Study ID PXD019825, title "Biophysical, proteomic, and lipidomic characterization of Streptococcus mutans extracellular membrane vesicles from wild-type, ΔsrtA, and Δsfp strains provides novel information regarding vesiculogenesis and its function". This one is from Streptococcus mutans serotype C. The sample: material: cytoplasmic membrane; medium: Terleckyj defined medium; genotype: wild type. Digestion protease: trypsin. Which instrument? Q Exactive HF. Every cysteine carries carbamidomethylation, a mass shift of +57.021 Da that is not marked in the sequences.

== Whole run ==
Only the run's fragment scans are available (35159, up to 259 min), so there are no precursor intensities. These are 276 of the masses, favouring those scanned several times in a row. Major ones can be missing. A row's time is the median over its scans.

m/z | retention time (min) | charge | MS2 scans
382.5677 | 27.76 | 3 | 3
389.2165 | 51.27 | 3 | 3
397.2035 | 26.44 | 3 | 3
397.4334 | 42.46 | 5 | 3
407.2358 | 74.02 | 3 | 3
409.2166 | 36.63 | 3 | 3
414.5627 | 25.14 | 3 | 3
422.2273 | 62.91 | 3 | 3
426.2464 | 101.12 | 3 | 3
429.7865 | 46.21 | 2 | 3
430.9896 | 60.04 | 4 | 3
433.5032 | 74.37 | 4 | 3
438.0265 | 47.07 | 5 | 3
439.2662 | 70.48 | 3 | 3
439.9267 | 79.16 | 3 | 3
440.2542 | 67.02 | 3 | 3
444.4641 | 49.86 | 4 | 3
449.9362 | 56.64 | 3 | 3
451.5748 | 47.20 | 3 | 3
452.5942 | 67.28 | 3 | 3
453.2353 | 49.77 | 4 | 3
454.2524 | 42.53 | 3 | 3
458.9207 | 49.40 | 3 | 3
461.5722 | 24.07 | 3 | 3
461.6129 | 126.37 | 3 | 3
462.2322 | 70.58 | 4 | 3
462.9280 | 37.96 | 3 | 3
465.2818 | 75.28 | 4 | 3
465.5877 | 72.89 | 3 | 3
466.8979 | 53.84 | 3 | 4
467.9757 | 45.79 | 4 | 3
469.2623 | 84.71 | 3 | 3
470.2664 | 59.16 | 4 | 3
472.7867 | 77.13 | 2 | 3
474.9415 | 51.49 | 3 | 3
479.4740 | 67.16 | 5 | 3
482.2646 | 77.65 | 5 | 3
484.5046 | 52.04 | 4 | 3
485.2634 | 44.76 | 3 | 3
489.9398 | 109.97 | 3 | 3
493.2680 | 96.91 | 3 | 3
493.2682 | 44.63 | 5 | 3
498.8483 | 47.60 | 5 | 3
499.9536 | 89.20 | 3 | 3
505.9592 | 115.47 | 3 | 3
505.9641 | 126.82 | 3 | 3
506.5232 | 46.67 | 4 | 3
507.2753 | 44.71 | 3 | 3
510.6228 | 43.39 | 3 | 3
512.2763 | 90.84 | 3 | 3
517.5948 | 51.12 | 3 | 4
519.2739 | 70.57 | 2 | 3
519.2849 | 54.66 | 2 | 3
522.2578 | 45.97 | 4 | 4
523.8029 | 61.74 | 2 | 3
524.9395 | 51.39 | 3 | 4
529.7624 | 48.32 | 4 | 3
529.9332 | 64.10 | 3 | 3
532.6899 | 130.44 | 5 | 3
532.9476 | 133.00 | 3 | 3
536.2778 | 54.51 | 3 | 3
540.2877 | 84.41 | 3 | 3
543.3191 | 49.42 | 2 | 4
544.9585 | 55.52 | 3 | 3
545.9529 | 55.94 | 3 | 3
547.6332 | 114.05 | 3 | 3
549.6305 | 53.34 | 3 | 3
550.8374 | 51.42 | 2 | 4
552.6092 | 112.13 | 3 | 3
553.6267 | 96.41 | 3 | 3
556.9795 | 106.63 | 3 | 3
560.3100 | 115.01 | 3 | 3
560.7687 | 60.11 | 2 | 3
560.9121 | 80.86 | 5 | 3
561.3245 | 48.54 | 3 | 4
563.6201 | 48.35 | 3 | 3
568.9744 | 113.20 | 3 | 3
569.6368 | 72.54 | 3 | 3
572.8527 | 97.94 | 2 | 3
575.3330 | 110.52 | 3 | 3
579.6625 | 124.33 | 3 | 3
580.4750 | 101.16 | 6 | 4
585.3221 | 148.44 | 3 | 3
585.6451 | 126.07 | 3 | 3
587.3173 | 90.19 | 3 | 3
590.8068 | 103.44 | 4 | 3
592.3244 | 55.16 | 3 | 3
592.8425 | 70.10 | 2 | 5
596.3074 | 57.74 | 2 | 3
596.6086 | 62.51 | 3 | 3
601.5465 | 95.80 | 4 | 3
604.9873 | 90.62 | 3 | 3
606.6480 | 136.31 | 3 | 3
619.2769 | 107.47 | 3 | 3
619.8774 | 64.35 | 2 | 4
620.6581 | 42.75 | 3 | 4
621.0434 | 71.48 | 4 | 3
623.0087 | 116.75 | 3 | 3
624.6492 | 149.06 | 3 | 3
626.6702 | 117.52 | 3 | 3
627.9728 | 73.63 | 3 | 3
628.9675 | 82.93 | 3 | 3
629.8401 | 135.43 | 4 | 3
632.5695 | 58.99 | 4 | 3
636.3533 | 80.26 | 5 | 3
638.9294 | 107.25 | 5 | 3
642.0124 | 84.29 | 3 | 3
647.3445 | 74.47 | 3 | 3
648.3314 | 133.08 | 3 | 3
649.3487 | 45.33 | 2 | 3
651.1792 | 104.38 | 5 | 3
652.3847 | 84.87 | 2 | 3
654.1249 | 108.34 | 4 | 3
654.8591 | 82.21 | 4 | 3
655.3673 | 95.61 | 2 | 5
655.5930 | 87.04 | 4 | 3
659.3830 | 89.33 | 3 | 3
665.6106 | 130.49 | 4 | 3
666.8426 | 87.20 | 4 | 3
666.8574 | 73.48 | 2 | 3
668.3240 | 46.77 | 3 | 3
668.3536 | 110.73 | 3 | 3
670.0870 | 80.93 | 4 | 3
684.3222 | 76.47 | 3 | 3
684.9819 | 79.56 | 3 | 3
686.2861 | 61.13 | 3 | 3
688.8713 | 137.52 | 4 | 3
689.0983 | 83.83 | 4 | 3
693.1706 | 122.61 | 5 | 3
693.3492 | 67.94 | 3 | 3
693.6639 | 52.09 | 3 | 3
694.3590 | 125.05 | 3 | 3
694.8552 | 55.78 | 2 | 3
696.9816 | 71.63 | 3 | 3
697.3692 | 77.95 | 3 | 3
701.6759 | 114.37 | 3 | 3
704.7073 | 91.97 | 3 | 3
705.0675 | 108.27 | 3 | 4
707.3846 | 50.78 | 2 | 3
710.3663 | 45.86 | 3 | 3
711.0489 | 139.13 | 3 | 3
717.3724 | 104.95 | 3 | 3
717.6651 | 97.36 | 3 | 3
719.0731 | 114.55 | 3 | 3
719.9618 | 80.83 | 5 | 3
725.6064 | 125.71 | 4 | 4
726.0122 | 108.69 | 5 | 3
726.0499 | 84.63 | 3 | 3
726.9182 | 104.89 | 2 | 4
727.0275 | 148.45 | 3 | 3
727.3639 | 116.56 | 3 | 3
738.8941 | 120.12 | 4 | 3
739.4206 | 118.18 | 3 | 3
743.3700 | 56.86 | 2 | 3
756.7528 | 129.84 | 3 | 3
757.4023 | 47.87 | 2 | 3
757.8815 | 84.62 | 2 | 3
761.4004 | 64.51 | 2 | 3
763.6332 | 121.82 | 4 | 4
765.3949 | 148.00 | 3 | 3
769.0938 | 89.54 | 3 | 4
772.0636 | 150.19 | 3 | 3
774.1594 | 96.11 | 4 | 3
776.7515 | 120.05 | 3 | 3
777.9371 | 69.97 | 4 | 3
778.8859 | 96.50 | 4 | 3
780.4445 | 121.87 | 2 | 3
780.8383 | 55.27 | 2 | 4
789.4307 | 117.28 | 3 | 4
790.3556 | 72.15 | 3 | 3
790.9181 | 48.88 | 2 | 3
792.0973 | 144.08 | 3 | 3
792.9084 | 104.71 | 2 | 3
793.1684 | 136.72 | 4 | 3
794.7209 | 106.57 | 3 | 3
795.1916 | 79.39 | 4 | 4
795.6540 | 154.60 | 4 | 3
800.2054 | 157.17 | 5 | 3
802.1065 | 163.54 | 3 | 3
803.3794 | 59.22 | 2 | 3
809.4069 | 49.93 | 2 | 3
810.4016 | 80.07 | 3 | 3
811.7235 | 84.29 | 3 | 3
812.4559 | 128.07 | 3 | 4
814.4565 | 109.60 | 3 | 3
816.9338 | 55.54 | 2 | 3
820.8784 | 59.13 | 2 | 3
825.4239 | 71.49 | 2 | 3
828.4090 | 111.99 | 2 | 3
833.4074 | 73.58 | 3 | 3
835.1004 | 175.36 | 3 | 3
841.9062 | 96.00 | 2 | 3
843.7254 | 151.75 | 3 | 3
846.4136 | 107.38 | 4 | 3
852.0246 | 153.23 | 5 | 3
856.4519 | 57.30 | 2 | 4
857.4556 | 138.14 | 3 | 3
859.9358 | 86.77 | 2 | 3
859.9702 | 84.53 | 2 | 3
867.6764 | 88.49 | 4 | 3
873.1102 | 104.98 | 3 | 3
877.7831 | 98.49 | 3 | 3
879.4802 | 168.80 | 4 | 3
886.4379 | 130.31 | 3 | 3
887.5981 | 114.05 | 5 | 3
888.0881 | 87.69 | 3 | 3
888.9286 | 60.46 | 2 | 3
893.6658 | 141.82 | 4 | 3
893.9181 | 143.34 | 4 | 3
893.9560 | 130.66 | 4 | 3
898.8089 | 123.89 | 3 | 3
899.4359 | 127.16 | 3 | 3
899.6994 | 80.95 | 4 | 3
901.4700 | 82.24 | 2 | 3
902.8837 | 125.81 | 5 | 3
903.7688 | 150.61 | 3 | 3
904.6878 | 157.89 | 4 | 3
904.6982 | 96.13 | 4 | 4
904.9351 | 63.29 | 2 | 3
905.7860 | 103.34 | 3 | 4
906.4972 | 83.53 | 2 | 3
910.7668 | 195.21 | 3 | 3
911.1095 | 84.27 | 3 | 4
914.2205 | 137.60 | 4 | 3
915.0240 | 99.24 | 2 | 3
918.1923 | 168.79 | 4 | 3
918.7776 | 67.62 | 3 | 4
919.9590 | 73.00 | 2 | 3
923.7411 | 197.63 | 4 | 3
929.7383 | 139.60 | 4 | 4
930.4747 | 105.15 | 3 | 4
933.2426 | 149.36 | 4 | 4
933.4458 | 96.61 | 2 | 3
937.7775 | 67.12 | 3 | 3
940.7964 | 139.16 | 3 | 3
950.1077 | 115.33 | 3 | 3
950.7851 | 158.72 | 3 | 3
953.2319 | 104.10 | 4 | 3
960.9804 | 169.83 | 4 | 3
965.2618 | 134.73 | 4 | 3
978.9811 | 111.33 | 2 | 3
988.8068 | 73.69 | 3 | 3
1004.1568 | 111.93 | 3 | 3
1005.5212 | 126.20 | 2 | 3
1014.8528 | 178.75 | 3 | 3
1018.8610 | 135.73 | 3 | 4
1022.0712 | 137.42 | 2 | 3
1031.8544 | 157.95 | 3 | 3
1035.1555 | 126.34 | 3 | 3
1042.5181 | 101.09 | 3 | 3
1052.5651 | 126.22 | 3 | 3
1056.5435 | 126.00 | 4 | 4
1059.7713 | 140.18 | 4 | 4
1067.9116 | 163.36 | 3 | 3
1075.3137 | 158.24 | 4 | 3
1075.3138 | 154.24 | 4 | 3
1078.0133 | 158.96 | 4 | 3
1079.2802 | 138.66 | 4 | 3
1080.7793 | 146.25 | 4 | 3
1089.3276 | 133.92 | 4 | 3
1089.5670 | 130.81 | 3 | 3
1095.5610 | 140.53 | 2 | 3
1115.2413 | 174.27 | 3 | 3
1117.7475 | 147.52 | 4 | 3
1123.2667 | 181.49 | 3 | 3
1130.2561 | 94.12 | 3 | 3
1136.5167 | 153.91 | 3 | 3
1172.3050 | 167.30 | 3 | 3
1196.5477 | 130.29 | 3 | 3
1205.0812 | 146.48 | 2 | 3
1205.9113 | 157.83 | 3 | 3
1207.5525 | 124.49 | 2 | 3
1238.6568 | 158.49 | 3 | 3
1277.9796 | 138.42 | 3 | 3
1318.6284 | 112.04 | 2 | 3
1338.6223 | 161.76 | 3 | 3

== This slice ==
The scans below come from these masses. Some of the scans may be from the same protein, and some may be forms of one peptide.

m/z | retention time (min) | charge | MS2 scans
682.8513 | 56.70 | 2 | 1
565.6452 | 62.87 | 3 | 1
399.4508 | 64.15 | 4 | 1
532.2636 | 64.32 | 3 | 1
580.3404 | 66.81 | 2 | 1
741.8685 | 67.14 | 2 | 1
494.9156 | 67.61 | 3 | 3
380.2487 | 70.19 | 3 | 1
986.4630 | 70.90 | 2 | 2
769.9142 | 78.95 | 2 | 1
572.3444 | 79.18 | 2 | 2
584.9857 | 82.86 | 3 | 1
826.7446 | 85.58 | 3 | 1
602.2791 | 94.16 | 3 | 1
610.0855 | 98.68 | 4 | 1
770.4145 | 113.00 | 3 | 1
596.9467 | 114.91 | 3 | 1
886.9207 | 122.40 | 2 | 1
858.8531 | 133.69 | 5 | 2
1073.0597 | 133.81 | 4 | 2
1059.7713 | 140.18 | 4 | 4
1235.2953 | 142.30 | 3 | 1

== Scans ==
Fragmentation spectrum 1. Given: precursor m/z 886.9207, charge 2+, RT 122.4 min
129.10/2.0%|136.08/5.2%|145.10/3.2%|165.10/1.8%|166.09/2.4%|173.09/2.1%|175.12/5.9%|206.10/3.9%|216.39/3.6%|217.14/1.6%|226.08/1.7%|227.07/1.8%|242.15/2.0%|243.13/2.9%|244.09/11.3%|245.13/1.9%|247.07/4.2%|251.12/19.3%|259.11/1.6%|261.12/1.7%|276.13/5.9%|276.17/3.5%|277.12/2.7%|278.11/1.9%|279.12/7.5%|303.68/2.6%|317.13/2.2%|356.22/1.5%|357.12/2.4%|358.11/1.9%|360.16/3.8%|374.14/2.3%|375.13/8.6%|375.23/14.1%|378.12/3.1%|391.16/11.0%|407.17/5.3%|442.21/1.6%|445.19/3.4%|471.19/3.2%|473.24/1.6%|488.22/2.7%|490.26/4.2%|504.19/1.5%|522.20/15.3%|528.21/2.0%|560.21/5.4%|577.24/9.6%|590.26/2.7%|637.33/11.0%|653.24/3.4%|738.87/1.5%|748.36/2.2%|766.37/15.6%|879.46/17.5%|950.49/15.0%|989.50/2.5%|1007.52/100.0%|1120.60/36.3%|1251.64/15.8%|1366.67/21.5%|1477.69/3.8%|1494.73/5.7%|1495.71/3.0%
Top candidate: MFQDMIGAIEFDVTR [0.99]
Peaks accounted for: 1007.52 = y9, 1120.60 = y10, 1366.67 = y12, 251.12 = a2, 879.46 = y7, 1251.64 = y11, 766.37 = y6, 522.20 = b4, 950.49 = y8, 375.23 = y3, 244.09 = int(QD), 391.16 = int(FQD), 637.33 = y5, 375.13 = int(QDM), 279.12 = b2, 175.12 = y1, 276.13 = int(FQ), 1494.73 = y13, 407.17 = b3, 490.26 = y4, 247.07 = int(DM), 360.16 = int(DMI), 1477.69 = y13-NH3, 276.17 = y2, 653.24 = b5, 243.13 = int(IE), 277.12 = int(EF), 989.50 = y9-H2O, 748.36 = y6-H2O, 242.15 = int(IGA), 245.13 = int(MI), 259.11 = int(EF-H2O), 473.24 = y4-NH3, 217.14 = int(MI-CO), 504.19 = b4-H2O

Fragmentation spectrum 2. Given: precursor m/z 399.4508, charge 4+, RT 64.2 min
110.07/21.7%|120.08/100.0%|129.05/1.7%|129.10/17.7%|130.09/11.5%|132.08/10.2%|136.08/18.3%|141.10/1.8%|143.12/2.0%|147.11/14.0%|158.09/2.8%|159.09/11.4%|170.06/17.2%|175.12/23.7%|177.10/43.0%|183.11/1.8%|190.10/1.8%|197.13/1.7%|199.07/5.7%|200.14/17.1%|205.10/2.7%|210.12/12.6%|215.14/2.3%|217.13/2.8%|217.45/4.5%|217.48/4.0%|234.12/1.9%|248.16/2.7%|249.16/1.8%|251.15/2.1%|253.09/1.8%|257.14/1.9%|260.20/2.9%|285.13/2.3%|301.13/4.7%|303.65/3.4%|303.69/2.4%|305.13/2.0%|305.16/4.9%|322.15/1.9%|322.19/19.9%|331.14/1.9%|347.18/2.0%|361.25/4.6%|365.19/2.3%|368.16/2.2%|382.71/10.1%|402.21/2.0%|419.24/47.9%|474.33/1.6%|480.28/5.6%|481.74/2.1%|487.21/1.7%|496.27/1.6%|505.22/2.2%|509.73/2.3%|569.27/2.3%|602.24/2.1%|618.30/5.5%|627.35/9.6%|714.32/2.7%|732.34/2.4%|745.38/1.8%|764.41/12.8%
Top candidate: WYHDKEFGLPFR [0.90]
Peaks accounted for: 120.08 = imm. F, 419.24 = y3, 177.10 = int(FG-CO), 175.12 = y1, 110.07 = imm. H, 322.19 = y2, 136.08 = imm. Y, 210.12 = y3^2, 159.09 = imm. W, 305.16 = y2-NH3, 301.13 = int(YH), 158.09 = y1-NH3, 205.10 = int(FG), 602.24 = b4, 402.21 = y3-NH3, 322.15 = a2, 253.09 = int(HD), 487.21 = b3

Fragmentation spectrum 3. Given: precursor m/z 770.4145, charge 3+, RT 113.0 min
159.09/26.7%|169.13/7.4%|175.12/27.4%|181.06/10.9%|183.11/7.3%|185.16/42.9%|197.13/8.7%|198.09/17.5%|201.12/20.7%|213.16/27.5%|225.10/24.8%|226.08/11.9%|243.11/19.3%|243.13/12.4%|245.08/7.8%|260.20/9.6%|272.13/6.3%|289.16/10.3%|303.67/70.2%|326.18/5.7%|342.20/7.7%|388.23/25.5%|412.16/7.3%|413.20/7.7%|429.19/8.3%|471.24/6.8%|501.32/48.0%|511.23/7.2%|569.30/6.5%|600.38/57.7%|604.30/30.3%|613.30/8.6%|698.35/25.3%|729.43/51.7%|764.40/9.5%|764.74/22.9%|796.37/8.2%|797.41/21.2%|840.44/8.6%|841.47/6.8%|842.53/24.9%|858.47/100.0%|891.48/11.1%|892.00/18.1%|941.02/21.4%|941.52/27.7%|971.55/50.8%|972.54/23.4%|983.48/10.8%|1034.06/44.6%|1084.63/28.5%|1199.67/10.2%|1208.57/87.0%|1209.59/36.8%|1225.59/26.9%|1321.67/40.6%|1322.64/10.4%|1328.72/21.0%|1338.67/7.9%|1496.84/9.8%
Top candidate: QNWVERPSLDILEEVIVNR [0.99]
Peaks accounted for: 858.47 = y7, 1208.57 = b10-NH3, 600.38 = y5, 729.43 = y6, 971.55 = y8, 501.32 = y4, 1034.06 = y17^2, 185.16 = int(VI-CO), 1321.67 = b11-NH3, 604.30 = b10-H2O^2, 1084.63 = y9, 941.52 = y16^2 13C, 213.16 = int(VI), 175.12 = y1, 1225.59 = b10, 159.09 = imm. W, 388.23 = y3, 225.10 = b2-H2O, 764.74 = prec-NH3^3, 941.02 = y16^2, 201.12 = int(SL), 243.11 = b2, 243.13 = int(LE), 226.08 = b2-NH3, 891.48 = y15^2, 289.16 = y2, 1199.67 = y10, 1496.84 = y13, 764.40 = prec-H2O^3, 840.44 = y7-H2O, 613.30 = b10^2, 429.19 = b3, 796.37 = b6-NH3, 1338.67 = b11, 413.20 = int(PSLD), 342.20 = int(LDI), 183.11 = int(SL-H2O), 412.16 = b3-NH3, 511.23 = b4-NH3, 471.24 = int(DILE), 272.13 = y2-NH3

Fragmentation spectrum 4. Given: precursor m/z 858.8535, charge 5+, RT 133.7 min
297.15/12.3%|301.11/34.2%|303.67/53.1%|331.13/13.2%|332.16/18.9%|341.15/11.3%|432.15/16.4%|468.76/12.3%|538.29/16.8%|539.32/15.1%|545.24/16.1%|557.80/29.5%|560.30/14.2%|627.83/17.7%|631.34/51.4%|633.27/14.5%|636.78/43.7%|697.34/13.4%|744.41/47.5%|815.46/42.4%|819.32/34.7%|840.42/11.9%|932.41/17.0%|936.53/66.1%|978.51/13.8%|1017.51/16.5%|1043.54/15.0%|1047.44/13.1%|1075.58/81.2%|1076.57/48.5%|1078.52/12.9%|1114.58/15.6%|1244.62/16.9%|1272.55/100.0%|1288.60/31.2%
Top candidate: SFIKEPDNFLNSLTLVNSLHSFPVLASDQPYAIALDGQK at M+1 [0.45]; else SFIKEPDNFLN(+0.98)SLTLVNSLHSFPVLASDQPYAIALDGQK [0.05]
Peaks accounted for under the best match: 1075.58 = y10, 631.34 = y6, 744.41 = y7, 815.46 = y8, 301.11 = int(DGQ), 1288.60 = b11-NH3, 332.16 = int(SFP), 538.29 = y10^2, 560.30 = y5, 978.51 = y9, 331.13 = int(SDQ), 1078.52 = b9, 341.15 = int(DQP)

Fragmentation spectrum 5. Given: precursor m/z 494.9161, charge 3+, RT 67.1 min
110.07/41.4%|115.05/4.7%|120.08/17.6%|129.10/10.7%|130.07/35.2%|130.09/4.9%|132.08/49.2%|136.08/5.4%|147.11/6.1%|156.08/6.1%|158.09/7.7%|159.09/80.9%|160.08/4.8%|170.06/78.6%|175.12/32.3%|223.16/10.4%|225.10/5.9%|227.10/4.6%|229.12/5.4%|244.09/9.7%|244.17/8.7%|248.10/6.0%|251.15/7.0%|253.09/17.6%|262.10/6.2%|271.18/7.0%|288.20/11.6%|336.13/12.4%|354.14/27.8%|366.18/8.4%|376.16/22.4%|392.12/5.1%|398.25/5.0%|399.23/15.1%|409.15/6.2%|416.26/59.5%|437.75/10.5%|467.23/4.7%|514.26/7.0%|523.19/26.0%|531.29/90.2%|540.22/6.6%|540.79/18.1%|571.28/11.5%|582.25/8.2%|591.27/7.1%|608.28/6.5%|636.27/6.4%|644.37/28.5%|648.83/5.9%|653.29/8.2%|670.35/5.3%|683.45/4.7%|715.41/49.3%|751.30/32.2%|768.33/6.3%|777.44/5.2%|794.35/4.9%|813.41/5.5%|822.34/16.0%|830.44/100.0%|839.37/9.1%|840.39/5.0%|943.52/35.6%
Top candidate: WTDHIDALDQLR [0.99]
Peaks accounted for: 830.44 = y7, 531.29 = y4, 159.09 = imm. W, 416.26 = y3, 715.41 = y6, 110.07 = imm. H, 943.52 = y8, 175.12 = y1, 644.37 = y5, 354.14 = int(TDH), 540.79 = y9^2, 253.09 = int(DH), 399.23 = y3-NH3, 336.13 = int(TDH-H2O), 288.20 = y2, 223.16 = int(HI-CO), 244.09 = int(DQ), 839.37 = b7, 366.18 = int(DHI), 158.09 = y1-NH3, 251.15 = int(HI), 271.18 = y2-NH3, 514.26 = y4-NH3, 540.22 = b4, 768.33 = b6, 225.10 = int(DH-CO), 648.83 = y11^2, 813.41 = y7-NH3, 229.12 = int(ID), 398.25 = y3-H2O, 467.23 = int(TDHI)

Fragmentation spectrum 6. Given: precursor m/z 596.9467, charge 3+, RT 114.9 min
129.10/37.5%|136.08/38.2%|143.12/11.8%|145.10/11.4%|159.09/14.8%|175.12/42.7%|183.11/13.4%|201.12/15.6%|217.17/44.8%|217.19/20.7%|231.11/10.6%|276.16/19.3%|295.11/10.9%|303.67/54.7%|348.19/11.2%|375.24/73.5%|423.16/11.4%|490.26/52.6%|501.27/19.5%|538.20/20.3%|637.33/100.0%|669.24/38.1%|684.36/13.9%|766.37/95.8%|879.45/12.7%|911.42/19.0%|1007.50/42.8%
Compared with scan 1, this peptide measures about 15.99 Da heavier. Recurring here: scan 1's y1, y2, y3, y4, y5, y6, y7 and y9. Moved by the same mass: scan 1's b2 to 295.11, b3 to 423.16, b4 to 538.20, b5 to 669.24.
Top candidate: M(+15.99)FQDMIGAIEFDVTR [0.99]
Peaks accounted for: 637.33 = y5, 766.37 = y6, 375.24 = y3, 490.26 = y4, 1007.50 = y9, 175.12 = y1, 669.24 = b5, 538.20 = b4, 276.16 = y2, 201.12 = int(VT), 183.11 = int(VT-H2O), 879.45 = y7, 423.16 = b3, 295.11 = b2, 231.11 = b2-CH4SO

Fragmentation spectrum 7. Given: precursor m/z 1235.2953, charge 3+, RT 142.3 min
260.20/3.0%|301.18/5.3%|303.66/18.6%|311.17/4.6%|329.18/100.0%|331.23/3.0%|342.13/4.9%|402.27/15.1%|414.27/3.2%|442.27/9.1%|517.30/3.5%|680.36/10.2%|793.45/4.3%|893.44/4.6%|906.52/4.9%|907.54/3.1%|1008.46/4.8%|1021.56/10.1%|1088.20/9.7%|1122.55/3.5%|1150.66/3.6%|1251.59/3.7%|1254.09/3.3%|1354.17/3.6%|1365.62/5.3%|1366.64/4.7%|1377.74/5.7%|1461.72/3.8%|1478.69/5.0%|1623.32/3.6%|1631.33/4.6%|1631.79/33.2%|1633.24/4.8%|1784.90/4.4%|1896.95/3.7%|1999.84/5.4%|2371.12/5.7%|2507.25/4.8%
Top candidate: TNLLPEDTISLHDIEDLN(+0.98)YEDIKDLLYDAALK [0.75]
Peaks accounted for: 329.18 = b3, 1631.79 = y28^2, 402.27 = y4, 680.36 = y6, 1021.56 = y9, 442.27 = b4, 1377.74 = y12, 301.18 = a3, 906.52 = y8, 342.13 = int(PED), 2507.25 = y21, 311.17 = b3-H2O, 1784.90 = y15, 793.45 = y7, 1354.17 = y23^2, 517.30 = y5, 1254.09 = y21^2, 414.27 = a4, 331.23 = y3, 260.20 = y2

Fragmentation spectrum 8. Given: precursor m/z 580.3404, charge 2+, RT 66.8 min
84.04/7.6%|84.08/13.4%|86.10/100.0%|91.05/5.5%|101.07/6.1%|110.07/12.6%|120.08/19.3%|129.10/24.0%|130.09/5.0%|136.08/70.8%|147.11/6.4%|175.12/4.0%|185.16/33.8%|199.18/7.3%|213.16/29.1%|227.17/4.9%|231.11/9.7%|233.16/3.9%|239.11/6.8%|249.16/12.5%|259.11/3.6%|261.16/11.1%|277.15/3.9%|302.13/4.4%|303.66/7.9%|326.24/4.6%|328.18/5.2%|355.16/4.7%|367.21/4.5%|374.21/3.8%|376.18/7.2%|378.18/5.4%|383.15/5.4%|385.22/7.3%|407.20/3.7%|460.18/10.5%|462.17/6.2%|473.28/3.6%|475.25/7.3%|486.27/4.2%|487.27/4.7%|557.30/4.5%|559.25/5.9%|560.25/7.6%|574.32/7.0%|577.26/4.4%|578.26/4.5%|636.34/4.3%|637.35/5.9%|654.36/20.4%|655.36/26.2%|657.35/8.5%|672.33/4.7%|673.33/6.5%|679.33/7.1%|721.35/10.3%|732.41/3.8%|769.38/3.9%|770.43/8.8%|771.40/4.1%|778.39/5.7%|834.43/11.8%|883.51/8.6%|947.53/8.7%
Top candidate: VLILM(+15.99)VVDNK [0.99]
Peaks accounted for: 86.10 = imm. L/I, 185.16 = a2, 213.16 = b2, 129.10 = y1-H2O, 84.08 = imm. K-NH3, 834.43 = y7, 261.16 = y2, 721.35 = y6, 770.43 = y7-CH4SO, 947.53 = y8, 657.35 = y6-CH4SO, 475.25 = y4, 376.18 = y3, 574.32 = y5, 147.11 = y1, 130.09 = y1-NH3, 326.24 = b3, 374.21 = int(ILM(+15.99)), 473.28 = int(ILM(+15.99)V)
Looks chimeric with: QFSDVIYLDPATHTK (3+, m/z 578.96): 385.22 = y3, 486.27 = y4, 577.26 = b5, 654.36 = y6, 769.38 = y7

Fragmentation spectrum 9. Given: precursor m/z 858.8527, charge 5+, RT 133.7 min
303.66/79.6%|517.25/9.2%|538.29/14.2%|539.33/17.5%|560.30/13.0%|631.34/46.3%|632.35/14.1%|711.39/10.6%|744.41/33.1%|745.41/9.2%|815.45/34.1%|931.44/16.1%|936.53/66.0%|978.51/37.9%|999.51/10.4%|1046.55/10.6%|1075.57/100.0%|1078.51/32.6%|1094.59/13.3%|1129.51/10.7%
Top candidate: SFIKEPDNFLNSLTLVNSLHSFPVLASDQPYAIALDGQK at M+1 [0.50]
Peaks accounted for: 1075.57 = y10, 631.34 = y6, 978.51 = y9, 815.45 = y8, 744.41 = y7, 1078.51 = b9, 931.44 = b8, 538.29 = y10^2, 560.30 = y5

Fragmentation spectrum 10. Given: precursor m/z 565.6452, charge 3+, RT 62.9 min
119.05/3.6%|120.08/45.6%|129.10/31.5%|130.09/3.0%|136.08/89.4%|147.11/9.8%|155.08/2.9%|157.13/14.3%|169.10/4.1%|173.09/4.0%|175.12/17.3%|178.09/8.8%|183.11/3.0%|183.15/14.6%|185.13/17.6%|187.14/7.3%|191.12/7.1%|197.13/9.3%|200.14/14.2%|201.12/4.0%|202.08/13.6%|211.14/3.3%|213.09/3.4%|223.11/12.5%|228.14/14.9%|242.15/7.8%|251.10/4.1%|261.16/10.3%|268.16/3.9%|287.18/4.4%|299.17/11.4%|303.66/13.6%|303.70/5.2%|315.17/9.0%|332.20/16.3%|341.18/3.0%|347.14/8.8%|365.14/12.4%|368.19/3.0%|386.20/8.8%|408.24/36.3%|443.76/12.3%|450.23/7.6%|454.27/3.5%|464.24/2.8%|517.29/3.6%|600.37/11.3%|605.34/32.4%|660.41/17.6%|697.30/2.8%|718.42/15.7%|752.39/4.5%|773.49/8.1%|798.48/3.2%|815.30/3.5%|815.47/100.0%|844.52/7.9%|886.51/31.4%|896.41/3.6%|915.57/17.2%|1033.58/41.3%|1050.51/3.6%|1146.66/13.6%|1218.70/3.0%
Top candidate: YSNIAIFAPISNTKR [0.99]
Peaks accounted for: 815.47 = y7, 136.08 = imm. Y, 120.08 = imm. F, 1033.58 = y9, 408.24 = y7^2, 605.34 = y5, 886.51 = y8, 185.13 = int(IA), 175.12 = y1, 332.20 = int(AIF), 718.42 = y6, 228.14 = int(NI), 183.15 = int(PI-CO), 157.13 = int(IA-CO), 200.14 = int(NI-CO), 1146.66 = y10, 202.08 = int(SN), 223.11 = a2, 365.14 = b3, 443.76 = y8^2, 299.17 = int(NIA), 261.16 = int(IF), 315.17 = int(SNI), 386.20 = int(SNIA), 347.14 = b3-H2O, 752.39 = b14-NH3^2, 251.10 = b2, 169.10 = int(AP), 201.12 = int(IS), 517.29 = y9^2, 211.14 = int(PI), 183.11 = int(IS-H2O)

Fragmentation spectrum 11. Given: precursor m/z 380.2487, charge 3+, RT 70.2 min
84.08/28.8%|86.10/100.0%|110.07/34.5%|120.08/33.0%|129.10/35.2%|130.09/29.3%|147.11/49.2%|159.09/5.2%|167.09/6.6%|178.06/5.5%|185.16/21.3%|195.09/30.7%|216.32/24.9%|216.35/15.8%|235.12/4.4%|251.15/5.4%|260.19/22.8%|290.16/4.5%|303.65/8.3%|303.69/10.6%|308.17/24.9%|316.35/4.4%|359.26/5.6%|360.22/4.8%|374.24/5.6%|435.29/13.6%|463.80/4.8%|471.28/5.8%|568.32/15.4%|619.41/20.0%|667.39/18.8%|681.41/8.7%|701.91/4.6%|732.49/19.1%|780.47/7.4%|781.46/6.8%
Top candidate: VLGHLFLVIK [0.99]
Peaks accounted for: 86.10 = imm. L/I, 147.11 = y1, 129.10 = y1-H2O, 110.07 = imm. H, 120.08 = imm. F, 195.09 = int(GH), 130.09 = y1-NH3, 84.08 = imm. K-NH3, 308.17 = int(LGH), 260.19 = y2, 185.16 = a2, 619.41 = y5, 732.49 = y6, 667.39 = b6, 435.29 = y7^2, 780.47 = b7, 167.09 = int(GH-CO), 374.24 = prec-H2O^3, 359.26 = y3, 251.15 = int(HL), 360.22 = int(FLV), 463.80 = y8^2

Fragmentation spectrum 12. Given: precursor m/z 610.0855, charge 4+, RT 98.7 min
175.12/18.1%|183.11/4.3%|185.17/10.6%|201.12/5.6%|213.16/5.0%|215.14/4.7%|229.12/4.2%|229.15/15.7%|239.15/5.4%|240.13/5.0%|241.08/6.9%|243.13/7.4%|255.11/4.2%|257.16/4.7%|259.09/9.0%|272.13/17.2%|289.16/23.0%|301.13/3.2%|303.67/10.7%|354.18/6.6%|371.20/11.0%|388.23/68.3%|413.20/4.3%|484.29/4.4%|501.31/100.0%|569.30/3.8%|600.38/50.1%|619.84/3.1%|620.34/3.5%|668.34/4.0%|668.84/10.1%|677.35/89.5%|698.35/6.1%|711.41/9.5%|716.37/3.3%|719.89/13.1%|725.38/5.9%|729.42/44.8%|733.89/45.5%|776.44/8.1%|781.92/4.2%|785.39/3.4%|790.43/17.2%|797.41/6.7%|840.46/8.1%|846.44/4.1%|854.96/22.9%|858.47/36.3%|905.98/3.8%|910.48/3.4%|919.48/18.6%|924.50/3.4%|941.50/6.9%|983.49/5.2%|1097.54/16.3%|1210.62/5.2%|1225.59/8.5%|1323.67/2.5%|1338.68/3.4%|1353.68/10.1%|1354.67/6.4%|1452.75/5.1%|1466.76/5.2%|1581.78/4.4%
Compared with scan 3, the neutral mass is about 128.09 Da heavier. Shared peaks include scan 3's y1, y2, y3, y4, y5, y6 and y7. Shifted by that mass, divided by the ion's charge: scan 3's b2 to 371.20 (b3 here), b10 to 1353.68 (b11 here), b10^2 to 677.35 (b11^2 here), b11 to 1466.76 (b12 here).
Top candidate: KQNWVERPSLDILEEVIVNR [0.99]
Peaks accounted for: 501.31 = y4, 677.35 = b11^2, 388.23 = y3, 600.38 = y5, 733.89 = b12^2, 729.42 = y6, 858.47 = y7, 289.16 = y2, 854.96 = b14^2, 919.48 = b15^2, 175.12 = y1, 790.43 = b13^2, 272.13 = y2-NH3, 371.20 = b3, 185.17 = int(VI-CO), 1353.68 = b11, 668.84 = b11-NH3^2, 711.41 = y6-H2O, 259.09 = int(EE), 840.46 = y7-H2O, 243.13 = int(LE), 941.50 = b7, 241.08 = int(EE-H2O), 354.18 = b3-NH3, 725.38 = b12-NH3^2, 201.12 = int(SL), 239.15 = b2-H2O, 1466.76 = b12, 213.16 = int(VI), 240.13 = b2-NH3, 215.14 = int(LE-CO), 257.16 = b2, 484.29 = y4-NH3, 413.20 = int(PSLD), 183.11 = int(SL-H2O), 781.92 = b13-NH3^2, 229.12 = int(VE), 846.44 = b14-NH3^2, 668.34 = b11-H2O^2, 910.48 = b15-H2O^2, 785.39 = b6, 301.13 = int(NW), 619.84 = b10^2

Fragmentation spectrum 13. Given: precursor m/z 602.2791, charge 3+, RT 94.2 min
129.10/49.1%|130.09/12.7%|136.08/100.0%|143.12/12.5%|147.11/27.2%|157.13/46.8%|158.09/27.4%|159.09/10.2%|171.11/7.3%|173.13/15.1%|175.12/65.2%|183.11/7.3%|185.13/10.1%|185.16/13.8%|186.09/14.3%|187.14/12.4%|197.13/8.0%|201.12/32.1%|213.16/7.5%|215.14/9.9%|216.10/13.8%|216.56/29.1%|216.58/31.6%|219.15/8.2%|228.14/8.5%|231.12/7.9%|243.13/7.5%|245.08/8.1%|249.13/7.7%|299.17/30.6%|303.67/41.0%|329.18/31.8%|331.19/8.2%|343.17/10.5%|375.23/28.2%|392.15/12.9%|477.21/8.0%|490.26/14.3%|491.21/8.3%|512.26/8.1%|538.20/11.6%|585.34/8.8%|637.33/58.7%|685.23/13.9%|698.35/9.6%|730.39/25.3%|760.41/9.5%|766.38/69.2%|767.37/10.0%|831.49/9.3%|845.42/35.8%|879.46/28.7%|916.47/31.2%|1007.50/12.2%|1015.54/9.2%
Compared with scan 6, this peptide measures about 16.00 Da heavier. The peaks in common include that scan's b4, y1, y3, y4, y5, y6 and y7. Moved by the same mass: that scan's b5 to 685.23.
Top candidate: M(+15.99)FQDM(+15.99)IGAIEFDVTR [0.99]
Peaks accounted for: 766.38 = y6, 175.12 = y1, 637.33 = y5, 879.46 = y7, 375.23 = y3, 158.09 = y1-NH3, 490.26 = y4, 685.23 = b5, 392.15 = int(EFD), 538.20 = b4

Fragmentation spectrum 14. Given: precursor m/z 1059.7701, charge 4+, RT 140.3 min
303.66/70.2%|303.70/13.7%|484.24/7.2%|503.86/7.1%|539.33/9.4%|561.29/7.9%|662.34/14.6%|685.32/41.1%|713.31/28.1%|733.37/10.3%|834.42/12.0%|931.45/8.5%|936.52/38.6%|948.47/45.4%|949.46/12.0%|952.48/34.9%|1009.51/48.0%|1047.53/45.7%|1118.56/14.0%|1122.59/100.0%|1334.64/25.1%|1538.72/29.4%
Top candidate: unknown

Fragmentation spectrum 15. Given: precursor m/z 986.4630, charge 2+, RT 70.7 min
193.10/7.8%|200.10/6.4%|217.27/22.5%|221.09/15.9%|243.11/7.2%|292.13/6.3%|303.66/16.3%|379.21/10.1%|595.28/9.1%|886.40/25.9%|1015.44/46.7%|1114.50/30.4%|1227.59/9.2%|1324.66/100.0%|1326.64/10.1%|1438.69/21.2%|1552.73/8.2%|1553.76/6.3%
Top candidate: GYAQNNPIVEYQSEGFR [0.99]
Peaks accounted for: 1324.66 = y11, 1015.44 = y8, 1114.50 = y9, 886.40 = y7, 1438.69 = y12, 221.09 = b2, 379.21 = y3, 1227.59 = y10, 595.28 = y5, 1552.73 = y13, 193.10 = a2, 243.11 = int(QN), 200.10 = int(AQ), 292.13 = b3

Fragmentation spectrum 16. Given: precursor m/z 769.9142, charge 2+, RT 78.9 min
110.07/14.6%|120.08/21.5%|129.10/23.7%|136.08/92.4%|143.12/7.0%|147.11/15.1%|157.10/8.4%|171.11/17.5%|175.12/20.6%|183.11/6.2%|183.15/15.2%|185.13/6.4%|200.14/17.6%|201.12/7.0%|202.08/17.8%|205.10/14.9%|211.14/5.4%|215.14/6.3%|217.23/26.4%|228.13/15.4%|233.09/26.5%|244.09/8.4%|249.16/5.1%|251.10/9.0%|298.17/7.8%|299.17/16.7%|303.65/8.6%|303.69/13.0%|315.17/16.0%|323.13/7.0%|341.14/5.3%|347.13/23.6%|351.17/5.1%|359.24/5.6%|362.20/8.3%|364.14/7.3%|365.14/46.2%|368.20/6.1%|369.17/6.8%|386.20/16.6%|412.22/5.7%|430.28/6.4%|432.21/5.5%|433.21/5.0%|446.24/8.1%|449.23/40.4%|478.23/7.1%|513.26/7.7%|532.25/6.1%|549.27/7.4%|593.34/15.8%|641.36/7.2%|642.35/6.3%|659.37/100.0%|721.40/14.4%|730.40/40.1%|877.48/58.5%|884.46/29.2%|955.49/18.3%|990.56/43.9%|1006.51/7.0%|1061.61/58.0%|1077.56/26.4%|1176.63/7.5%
Relative to scan 10, this peptide measures about 156.10 Da lighter. The peaks in common include scan 10's b2 and b3. Shifted by that mass: scan 10's y5 to 449.23 (y4 here), y7 to 659.37 (y6 here), y8 to 730.40 (y7 here), y9 to 877.48 (y8 here), y10 to 990.56 (y9 here).
Top candidate: YSNIAIFAPISNTK [0.99]
Peaks accounted for: 659.37 = y6, 136.08 = imm. Y, 877.48 = y8, 1061.61 = y10, 365.14 = b3, 990.56 = y9, 449.23 = y4, 730.40 = y7, 233.09 = b2-H2O, 129.10 = y1-H2O, 347.13 = b3-H2O, 120.08 = imm. F, 202.08 = int(SN), 200.14 = int(NI-CO), 299.17 = int(NIA), 386.20 = int(SNIA), 315.17 = int(SNI), 228.13 = int(NI), 183.15 = int(PI-CO), 147.11 = y1, 251.10 = b2, 362.20 = y3, 298.17 = int(PIS), 513.26 = int(PISNT), 549.27 = b5, 641.36 = y6-H2O, 478.23 = b4, 201.12 = int(IS), 185.13 = int(IA), 642.35 = y6-NH3, 183.11 = int(IS-H2O), 532.25 = b5-NH3, 412.22 = int(PISN), 432.21 = y4-NH3, 211.14 = int(PI)

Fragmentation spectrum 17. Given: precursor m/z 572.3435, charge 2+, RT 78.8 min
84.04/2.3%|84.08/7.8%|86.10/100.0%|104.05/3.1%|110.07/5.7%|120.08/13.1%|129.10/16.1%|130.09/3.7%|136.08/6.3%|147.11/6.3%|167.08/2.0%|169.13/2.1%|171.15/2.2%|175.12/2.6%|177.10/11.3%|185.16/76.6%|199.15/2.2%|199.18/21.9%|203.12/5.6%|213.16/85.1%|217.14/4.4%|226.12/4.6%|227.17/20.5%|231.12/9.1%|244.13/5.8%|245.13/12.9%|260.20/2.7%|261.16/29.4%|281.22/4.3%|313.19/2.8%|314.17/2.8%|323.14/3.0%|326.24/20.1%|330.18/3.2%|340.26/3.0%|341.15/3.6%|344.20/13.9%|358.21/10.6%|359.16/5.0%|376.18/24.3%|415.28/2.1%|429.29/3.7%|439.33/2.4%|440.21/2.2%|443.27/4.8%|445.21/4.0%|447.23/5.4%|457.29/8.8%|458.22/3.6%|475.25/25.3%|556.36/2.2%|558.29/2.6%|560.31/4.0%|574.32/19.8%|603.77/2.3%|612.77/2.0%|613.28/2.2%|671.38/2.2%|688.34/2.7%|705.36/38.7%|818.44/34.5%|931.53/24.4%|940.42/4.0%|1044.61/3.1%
Compared with scan 8, the neutral mass is about 15.99 Da lighter. Shared peaks include scan 8's b2, b3, y1, y2, y3, y4 and y5. Moved by the same mass: scan 8's y6 to 705.36, y7 to 818.44, y8 to 931.53.
Top candidate: VLILMVVDNK [0.99]
Peaks accounted for: 86.10 = imm. L/I, 213.16 = b2, 185.16 = a2, 705.36 = y6, 818.44 = y7, 261.16 = y2, 475.25 = y4, 931.53 = y8, 376.18 = y3, 199.18 = int(LI-CO), 227.17 = int(LI), 326.24 = b3, 574.32 = y5, 129.10 = y1-H2O, 344.20 = int(LMV), 245.13 = int(LM), 358.21 = int(ILM), 231.12 = int(MV), 84.08 = imm. K-NH3, 147.11 = y1, 244.13 = y2-NH3, 203.12 = int(MV-CO), 359.16 = y3-NH3, 443.27 = int(LMVV), 217.14 = int(LM-CO), 445.21 = int(MVVD), 130.09 = y1-NH3, 458.22 = y4-NH3, 330.18 = int(MVV), 104.05 = imm. M, 1044.61 = y9, 340.26 = int(LIL), 314.17 = int(VVD), 688.34 = y6-NH3, 439.33 = b4

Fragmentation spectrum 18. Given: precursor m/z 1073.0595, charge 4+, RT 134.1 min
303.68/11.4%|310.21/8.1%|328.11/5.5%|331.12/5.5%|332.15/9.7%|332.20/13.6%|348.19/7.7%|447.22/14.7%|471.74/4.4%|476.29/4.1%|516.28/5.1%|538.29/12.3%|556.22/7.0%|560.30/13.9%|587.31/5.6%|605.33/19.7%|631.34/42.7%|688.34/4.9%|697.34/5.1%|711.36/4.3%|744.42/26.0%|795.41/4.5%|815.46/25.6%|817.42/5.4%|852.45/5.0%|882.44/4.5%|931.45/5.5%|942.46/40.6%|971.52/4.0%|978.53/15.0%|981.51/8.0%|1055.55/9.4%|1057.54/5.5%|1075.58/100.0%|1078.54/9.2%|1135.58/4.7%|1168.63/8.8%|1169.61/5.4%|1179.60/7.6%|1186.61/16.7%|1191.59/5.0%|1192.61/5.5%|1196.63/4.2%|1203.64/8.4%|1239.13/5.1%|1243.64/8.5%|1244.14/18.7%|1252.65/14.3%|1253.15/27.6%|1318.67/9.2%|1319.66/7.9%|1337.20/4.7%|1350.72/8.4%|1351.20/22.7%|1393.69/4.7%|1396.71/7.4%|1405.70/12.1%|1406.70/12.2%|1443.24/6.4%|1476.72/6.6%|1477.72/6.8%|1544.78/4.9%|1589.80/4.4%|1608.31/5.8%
Top candidate: SFIKEPDNFLNSLTLVNSLHSFPVLASDQPYAIALDGQK [0.99]
Peaks accounted for: 1075.58 = y10, 631.34 = y6, 1253.15 = b22^2 13C, 744.42 = y7, 815.46 = y8, 605.33 = b5, 1244.14 = b22-NH3^2, 1186.61 = y11-NH3, 978.53 = y9, 447.22 = y4, 1252.65 = b22^2, 560.30 = y5, 332.20 = y3, 538.29 = y10^2, 1406.70 = y13 13C, 1405.70 = y13, 1078.54 = b9, 1318.67 = y12, 1243.64 = b22-H2O^2, 1350.72 = b24^2, 1203.64 = y11, 310.21 = int(PVL), 348.19 = b3, 1477.72 = y14 13C, 1476.72 = y14, 587.31 = b5-H2O, 931.45 = b8, 331.12 = int(SDQ), 817.42 = b7, 516.28 = int(PYAIA), 1191.59 = b10, 688.34 = b12-NH3^2, 1135.58 = b20^2, 795.41 = y15^2, 1589.80 = y15, 1196.63 = y33^3, 476.29 = b4

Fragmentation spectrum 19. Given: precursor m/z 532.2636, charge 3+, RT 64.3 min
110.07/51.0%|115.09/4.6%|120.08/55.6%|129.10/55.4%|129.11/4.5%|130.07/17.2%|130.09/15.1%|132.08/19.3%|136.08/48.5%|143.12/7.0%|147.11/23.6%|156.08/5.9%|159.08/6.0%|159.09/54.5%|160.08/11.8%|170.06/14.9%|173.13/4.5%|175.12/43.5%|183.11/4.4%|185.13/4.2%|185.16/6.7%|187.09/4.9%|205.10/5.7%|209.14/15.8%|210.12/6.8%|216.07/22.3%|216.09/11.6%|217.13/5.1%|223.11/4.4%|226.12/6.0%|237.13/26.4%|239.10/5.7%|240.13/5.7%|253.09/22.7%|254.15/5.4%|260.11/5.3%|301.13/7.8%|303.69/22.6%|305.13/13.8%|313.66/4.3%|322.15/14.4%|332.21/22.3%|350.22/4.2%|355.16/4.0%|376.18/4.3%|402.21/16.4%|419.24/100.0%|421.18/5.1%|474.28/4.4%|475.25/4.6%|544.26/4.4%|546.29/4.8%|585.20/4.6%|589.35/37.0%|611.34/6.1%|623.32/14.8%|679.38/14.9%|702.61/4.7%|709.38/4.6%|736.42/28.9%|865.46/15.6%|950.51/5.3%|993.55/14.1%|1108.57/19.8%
Same neutral mass as scan 2, in a different charge state and at about the same time. The peaks in common include that scan's y1, y3 and y3^2.
Top candidate: WYHDKEFGLPFR [0.99]
Peaks accounted for: 419.24 = y3, 120.08 = imm. F, 159.09 = imm. W, 110.07 = imm. H, 136.08 = imm. Y, 175.12 = y1, 589.35 = y5, 736.42 = y6, 253.09 = int(HD), 1108.57 = y9, 402.21 = y3-NH3, 865.46 = y7, 623.32 = y10^2, 322.15 = a2, 993.55 = y8, 301.13 = int(YH), 210.12 = y3^2, 205.10 = int(FG), 129.11 = imm. R

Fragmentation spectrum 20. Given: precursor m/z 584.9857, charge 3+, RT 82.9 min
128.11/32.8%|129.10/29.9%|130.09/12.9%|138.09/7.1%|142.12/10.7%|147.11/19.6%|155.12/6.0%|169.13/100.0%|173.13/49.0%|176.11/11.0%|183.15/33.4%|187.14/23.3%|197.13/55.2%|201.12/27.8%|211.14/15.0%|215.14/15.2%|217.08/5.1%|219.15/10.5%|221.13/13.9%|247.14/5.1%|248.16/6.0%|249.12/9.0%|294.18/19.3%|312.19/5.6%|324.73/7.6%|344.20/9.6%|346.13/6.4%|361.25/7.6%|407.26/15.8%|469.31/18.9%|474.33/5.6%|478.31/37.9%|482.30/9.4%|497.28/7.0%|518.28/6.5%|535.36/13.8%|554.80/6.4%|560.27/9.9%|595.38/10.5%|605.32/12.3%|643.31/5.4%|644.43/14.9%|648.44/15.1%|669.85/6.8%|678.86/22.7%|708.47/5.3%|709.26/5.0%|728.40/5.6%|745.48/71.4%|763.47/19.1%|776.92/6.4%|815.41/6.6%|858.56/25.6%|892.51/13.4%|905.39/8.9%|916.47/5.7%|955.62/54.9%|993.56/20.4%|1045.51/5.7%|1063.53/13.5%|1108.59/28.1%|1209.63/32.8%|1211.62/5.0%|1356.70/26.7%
Top candidate: VTPVFTDTEDLKLFK [0.99]
Peaks accounted for: 173.13 = a2, 1209.63 = y10, 129.10 = y1-H2O, 1108.59 = y9, 201.12 = b2, 1356.70 = y11, 678.86 = y11^2, 993.56 = y8, 147.11 = y1, 294.18 = y2, 763.47 = y6, 407.26 = y3, 648.44 = y5, 535.36 = y4, 892.51 = y7, 130.09 = y1-NH3, 605.32 = y10^2, 560.27 = int(PVFTD), 344.20 = int(PVF), 324.73 = y5^2, 497.28 = y8^2, 669.85 = y11-H2O^2, 518.28 = y13^3, 776.92 = y13^2, 554.80 = y9^2, 728.40 = y12^2
Looks chimeric with: ITPLTGLILTK (2+, m/z 585.38): 215.14 = b2, 248.16 = y2, 312.19 = b3, 361.25 = y3, 474.33 = y4, 644.43 = y6, 745.48 = y7, 858.56 = y8, 955.62 = y9

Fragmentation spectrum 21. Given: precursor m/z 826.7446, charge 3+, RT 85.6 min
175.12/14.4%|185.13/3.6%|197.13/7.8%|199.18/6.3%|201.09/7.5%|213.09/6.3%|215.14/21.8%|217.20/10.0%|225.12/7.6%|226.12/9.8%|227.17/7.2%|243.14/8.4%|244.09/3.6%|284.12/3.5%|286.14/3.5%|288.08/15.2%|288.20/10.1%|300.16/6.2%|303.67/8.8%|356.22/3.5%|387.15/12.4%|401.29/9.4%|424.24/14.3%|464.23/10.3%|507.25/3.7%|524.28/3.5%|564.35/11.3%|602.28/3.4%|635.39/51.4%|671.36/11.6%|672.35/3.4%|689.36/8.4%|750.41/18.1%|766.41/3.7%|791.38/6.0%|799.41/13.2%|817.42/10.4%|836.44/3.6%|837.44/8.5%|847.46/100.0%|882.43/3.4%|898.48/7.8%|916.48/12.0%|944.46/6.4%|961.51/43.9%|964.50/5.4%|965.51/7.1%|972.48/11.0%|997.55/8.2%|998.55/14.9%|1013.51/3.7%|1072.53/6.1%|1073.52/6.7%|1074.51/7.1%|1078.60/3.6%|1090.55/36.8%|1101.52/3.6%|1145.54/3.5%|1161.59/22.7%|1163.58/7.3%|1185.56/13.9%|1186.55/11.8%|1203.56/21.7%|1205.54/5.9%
Top candidate: none found
A peptide near this m/z would explain some peaks: ELGNKFQVDGDLAENPDAYIIR (3+, m/z 826.42): 175.12 = y1, 243.14 = b2, 288.20 = y2, 401.29 = y3, 564.35 = y4, 635.39 = y5, 689.36 = b6, 750.41 = y6, 817.42 = b7, 847.46 = y7, 961.51 = y8, 1090.55 = y9, 1161.59 = y10, 1203.56 = b11

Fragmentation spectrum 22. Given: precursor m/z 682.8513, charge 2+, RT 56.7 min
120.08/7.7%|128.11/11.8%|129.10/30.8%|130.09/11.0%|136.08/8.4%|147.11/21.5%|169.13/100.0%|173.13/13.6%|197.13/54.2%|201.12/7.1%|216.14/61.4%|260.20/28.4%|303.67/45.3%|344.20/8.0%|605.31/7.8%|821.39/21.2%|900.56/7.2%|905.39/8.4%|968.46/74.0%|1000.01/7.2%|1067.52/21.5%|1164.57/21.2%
Relative to scan 20, this peptide measures about 388.25 Da lighter. Recurring here: scan 20's b2 and y1. Moved by the same mass: that scan's y5 to 260.20 (y2 here), y8 to 605.31 (y5 here), y10 to 821.39 (y7 here), y11 to 968.46 (y8 here).
Top candidate: VTPVFTDTEDLK [0.99]
Peaks accounted for: 169.13 = int(PV-CO), 968.46 = y8, 197.13 = int(PV), 129.10 = y1-H2O, 260.20 = y2, 1067.52 = y9, 147.11 = y1, 1164.57 = y10, 821.39 = y7, 173.13 = a2, 130.09 = y1-NH3, 344.20 = int(PVF), 605.31 = y5, 120.08 = imm. F, 201.12 = b2

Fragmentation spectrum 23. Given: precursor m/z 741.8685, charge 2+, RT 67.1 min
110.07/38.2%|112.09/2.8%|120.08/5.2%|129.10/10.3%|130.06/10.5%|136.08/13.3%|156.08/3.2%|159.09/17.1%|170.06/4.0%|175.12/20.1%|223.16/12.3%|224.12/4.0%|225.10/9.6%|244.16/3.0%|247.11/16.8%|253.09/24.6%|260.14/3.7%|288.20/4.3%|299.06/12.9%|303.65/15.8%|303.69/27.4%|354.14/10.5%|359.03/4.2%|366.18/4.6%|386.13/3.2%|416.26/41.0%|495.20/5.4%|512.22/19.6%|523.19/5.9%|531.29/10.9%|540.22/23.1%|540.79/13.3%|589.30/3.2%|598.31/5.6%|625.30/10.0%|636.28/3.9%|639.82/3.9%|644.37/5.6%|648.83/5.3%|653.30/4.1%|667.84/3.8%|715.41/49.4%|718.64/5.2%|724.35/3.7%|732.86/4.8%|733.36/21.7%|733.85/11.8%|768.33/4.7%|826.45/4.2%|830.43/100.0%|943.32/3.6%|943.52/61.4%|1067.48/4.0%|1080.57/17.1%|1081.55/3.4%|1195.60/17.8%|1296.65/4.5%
The same neutral mass as scan 5, at another charge and at about the same time. Shared peaks include that scan's y3, y4, y5, y6, y7, y8, y9^2 and y11^2.
Top candidate: WTDHIDALDQLR [0.99]
Peaks accounted for: 830.43 = y7, 943.52 = y8, 715.41 = y6, 416.26 = y3, 110.07 = imm. H, 253.09 = int(DH), 540.22 = b4, 175.12 = y1, 512.22 = a4, 1195.60 = y10, 159.09 = imm. W, 1080.57 = y9, 540.79 = y9^2, 531.29 = y4, 354.14 = int(TDH), 625.30 = a5, 225.10 = int(DH-CO), 644.37 = y5, 598.31 = y10^2, 648.83 = y11^2, 732.86 = prec-H2O^2, 768.33 = b6, 366.18 = int(DHI), 1296.65 = y11, 288.20 = y2, 653.30 = b5, 1067.48 = b9, 639.82 = y11-H2O^2, 260.14 = a2, 589.30 = y10-H2O^2, 112.09 = imm. R-NH3

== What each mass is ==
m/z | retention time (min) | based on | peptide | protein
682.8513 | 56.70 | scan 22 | VTPVFTDTEDLK | SseB family protein (A0AAX1K266)
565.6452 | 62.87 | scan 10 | YSNIAIFAPISNTKR | Type II toxin-antitoxin system PemK/MazF family toxin (A0AAX1K277)
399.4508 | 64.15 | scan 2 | WYHDKEFGLPFR | SseB family protein (A0AAX1K266)
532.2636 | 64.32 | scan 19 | WYHDKEFGLPFR | SseB family protein (A0AAX1K266)
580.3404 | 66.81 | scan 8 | VLILM(+15.99)VVDNK | secA
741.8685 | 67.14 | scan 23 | WTDHIDALDQLR | secA
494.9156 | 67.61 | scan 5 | WTDHIDALDQLR | secA
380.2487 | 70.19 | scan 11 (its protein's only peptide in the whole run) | VLGHLFLVIK | Acetyltransferase (A0A0A8K8A5) (rests on one peptide)
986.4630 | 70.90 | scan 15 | GYAQNNPIVEYQSEGFR | secA
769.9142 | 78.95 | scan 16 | YSNIAIFAPISNTK | Type II toxin-antitoxin system PemK/MazF family toxin (A0AAX1K277)
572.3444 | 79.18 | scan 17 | VLILMVVDNK | secA
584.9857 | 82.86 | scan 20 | VTPVFTDTEDLKLFK | SseB family protein (A0AAX1K266)
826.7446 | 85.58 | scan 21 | unknown | -
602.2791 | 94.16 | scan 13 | M(+15.99)FQDM(+15.99)IGAIEFDVTR | secA
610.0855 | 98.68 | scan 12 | KQNWVERPSLDILEEVIVNR | SseB family protein (A0AAX1K266)
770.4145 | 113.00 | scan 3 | QNWVERPSLDILEEVIVNR | SseB family protein (A0AAX1K266)
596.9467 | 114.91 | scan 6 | M(+15.99)FQDMIGAIEFDVTR | secA
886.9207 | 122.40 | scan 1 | MFQDMIGAIEFDVTR | secA
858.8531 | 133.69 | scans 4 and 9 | SFIKEPDNFLNSLTLVNSLHSFPVLASDQPYAIALDGQK at M+1 (uncertain) | SseB family protein (A0AAX1K266), if the peptide is right
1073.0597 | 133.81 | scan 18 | SFIKEPDNFLNSLTLVNSLHSFPVLASDQPYAIALDGQK | SseB family protein (A0AAX1K266)
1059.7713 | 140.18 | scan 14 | unknown | -
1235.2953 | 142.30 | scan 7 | TNLLPEDTISLHDIEDLN(+0.98)YEDIKDLLYDAALK (uncertain) | secA, if the peptide is right

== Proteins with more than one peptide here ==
- Scans 1, 5, 6, 8, 13, 15, 17 and 23: 4 peptides of Protein translocase subunit SecA (secA, Q8DSF0). These scans cover residues 715-736 and 743-774 of its 839 residues. Scan 7 may belong here too.
- Scans 2, 3, 12, 18, 19, 20 and 22: 6 peptides of SseB family protein (IGS65_008415, A0AAX1K266). These scans cover residues 15-68, 76-95 and 191-202 of its 246 residues. Scans 4 and 9 may belong here too.
- Scans 10 and 16: 2 peptides of Type II toxin-antitoxin system PemK/MazF family toxin (IGS65_008495, A0AAX1K277). These scans cover residues 39-53 of its 110 residues.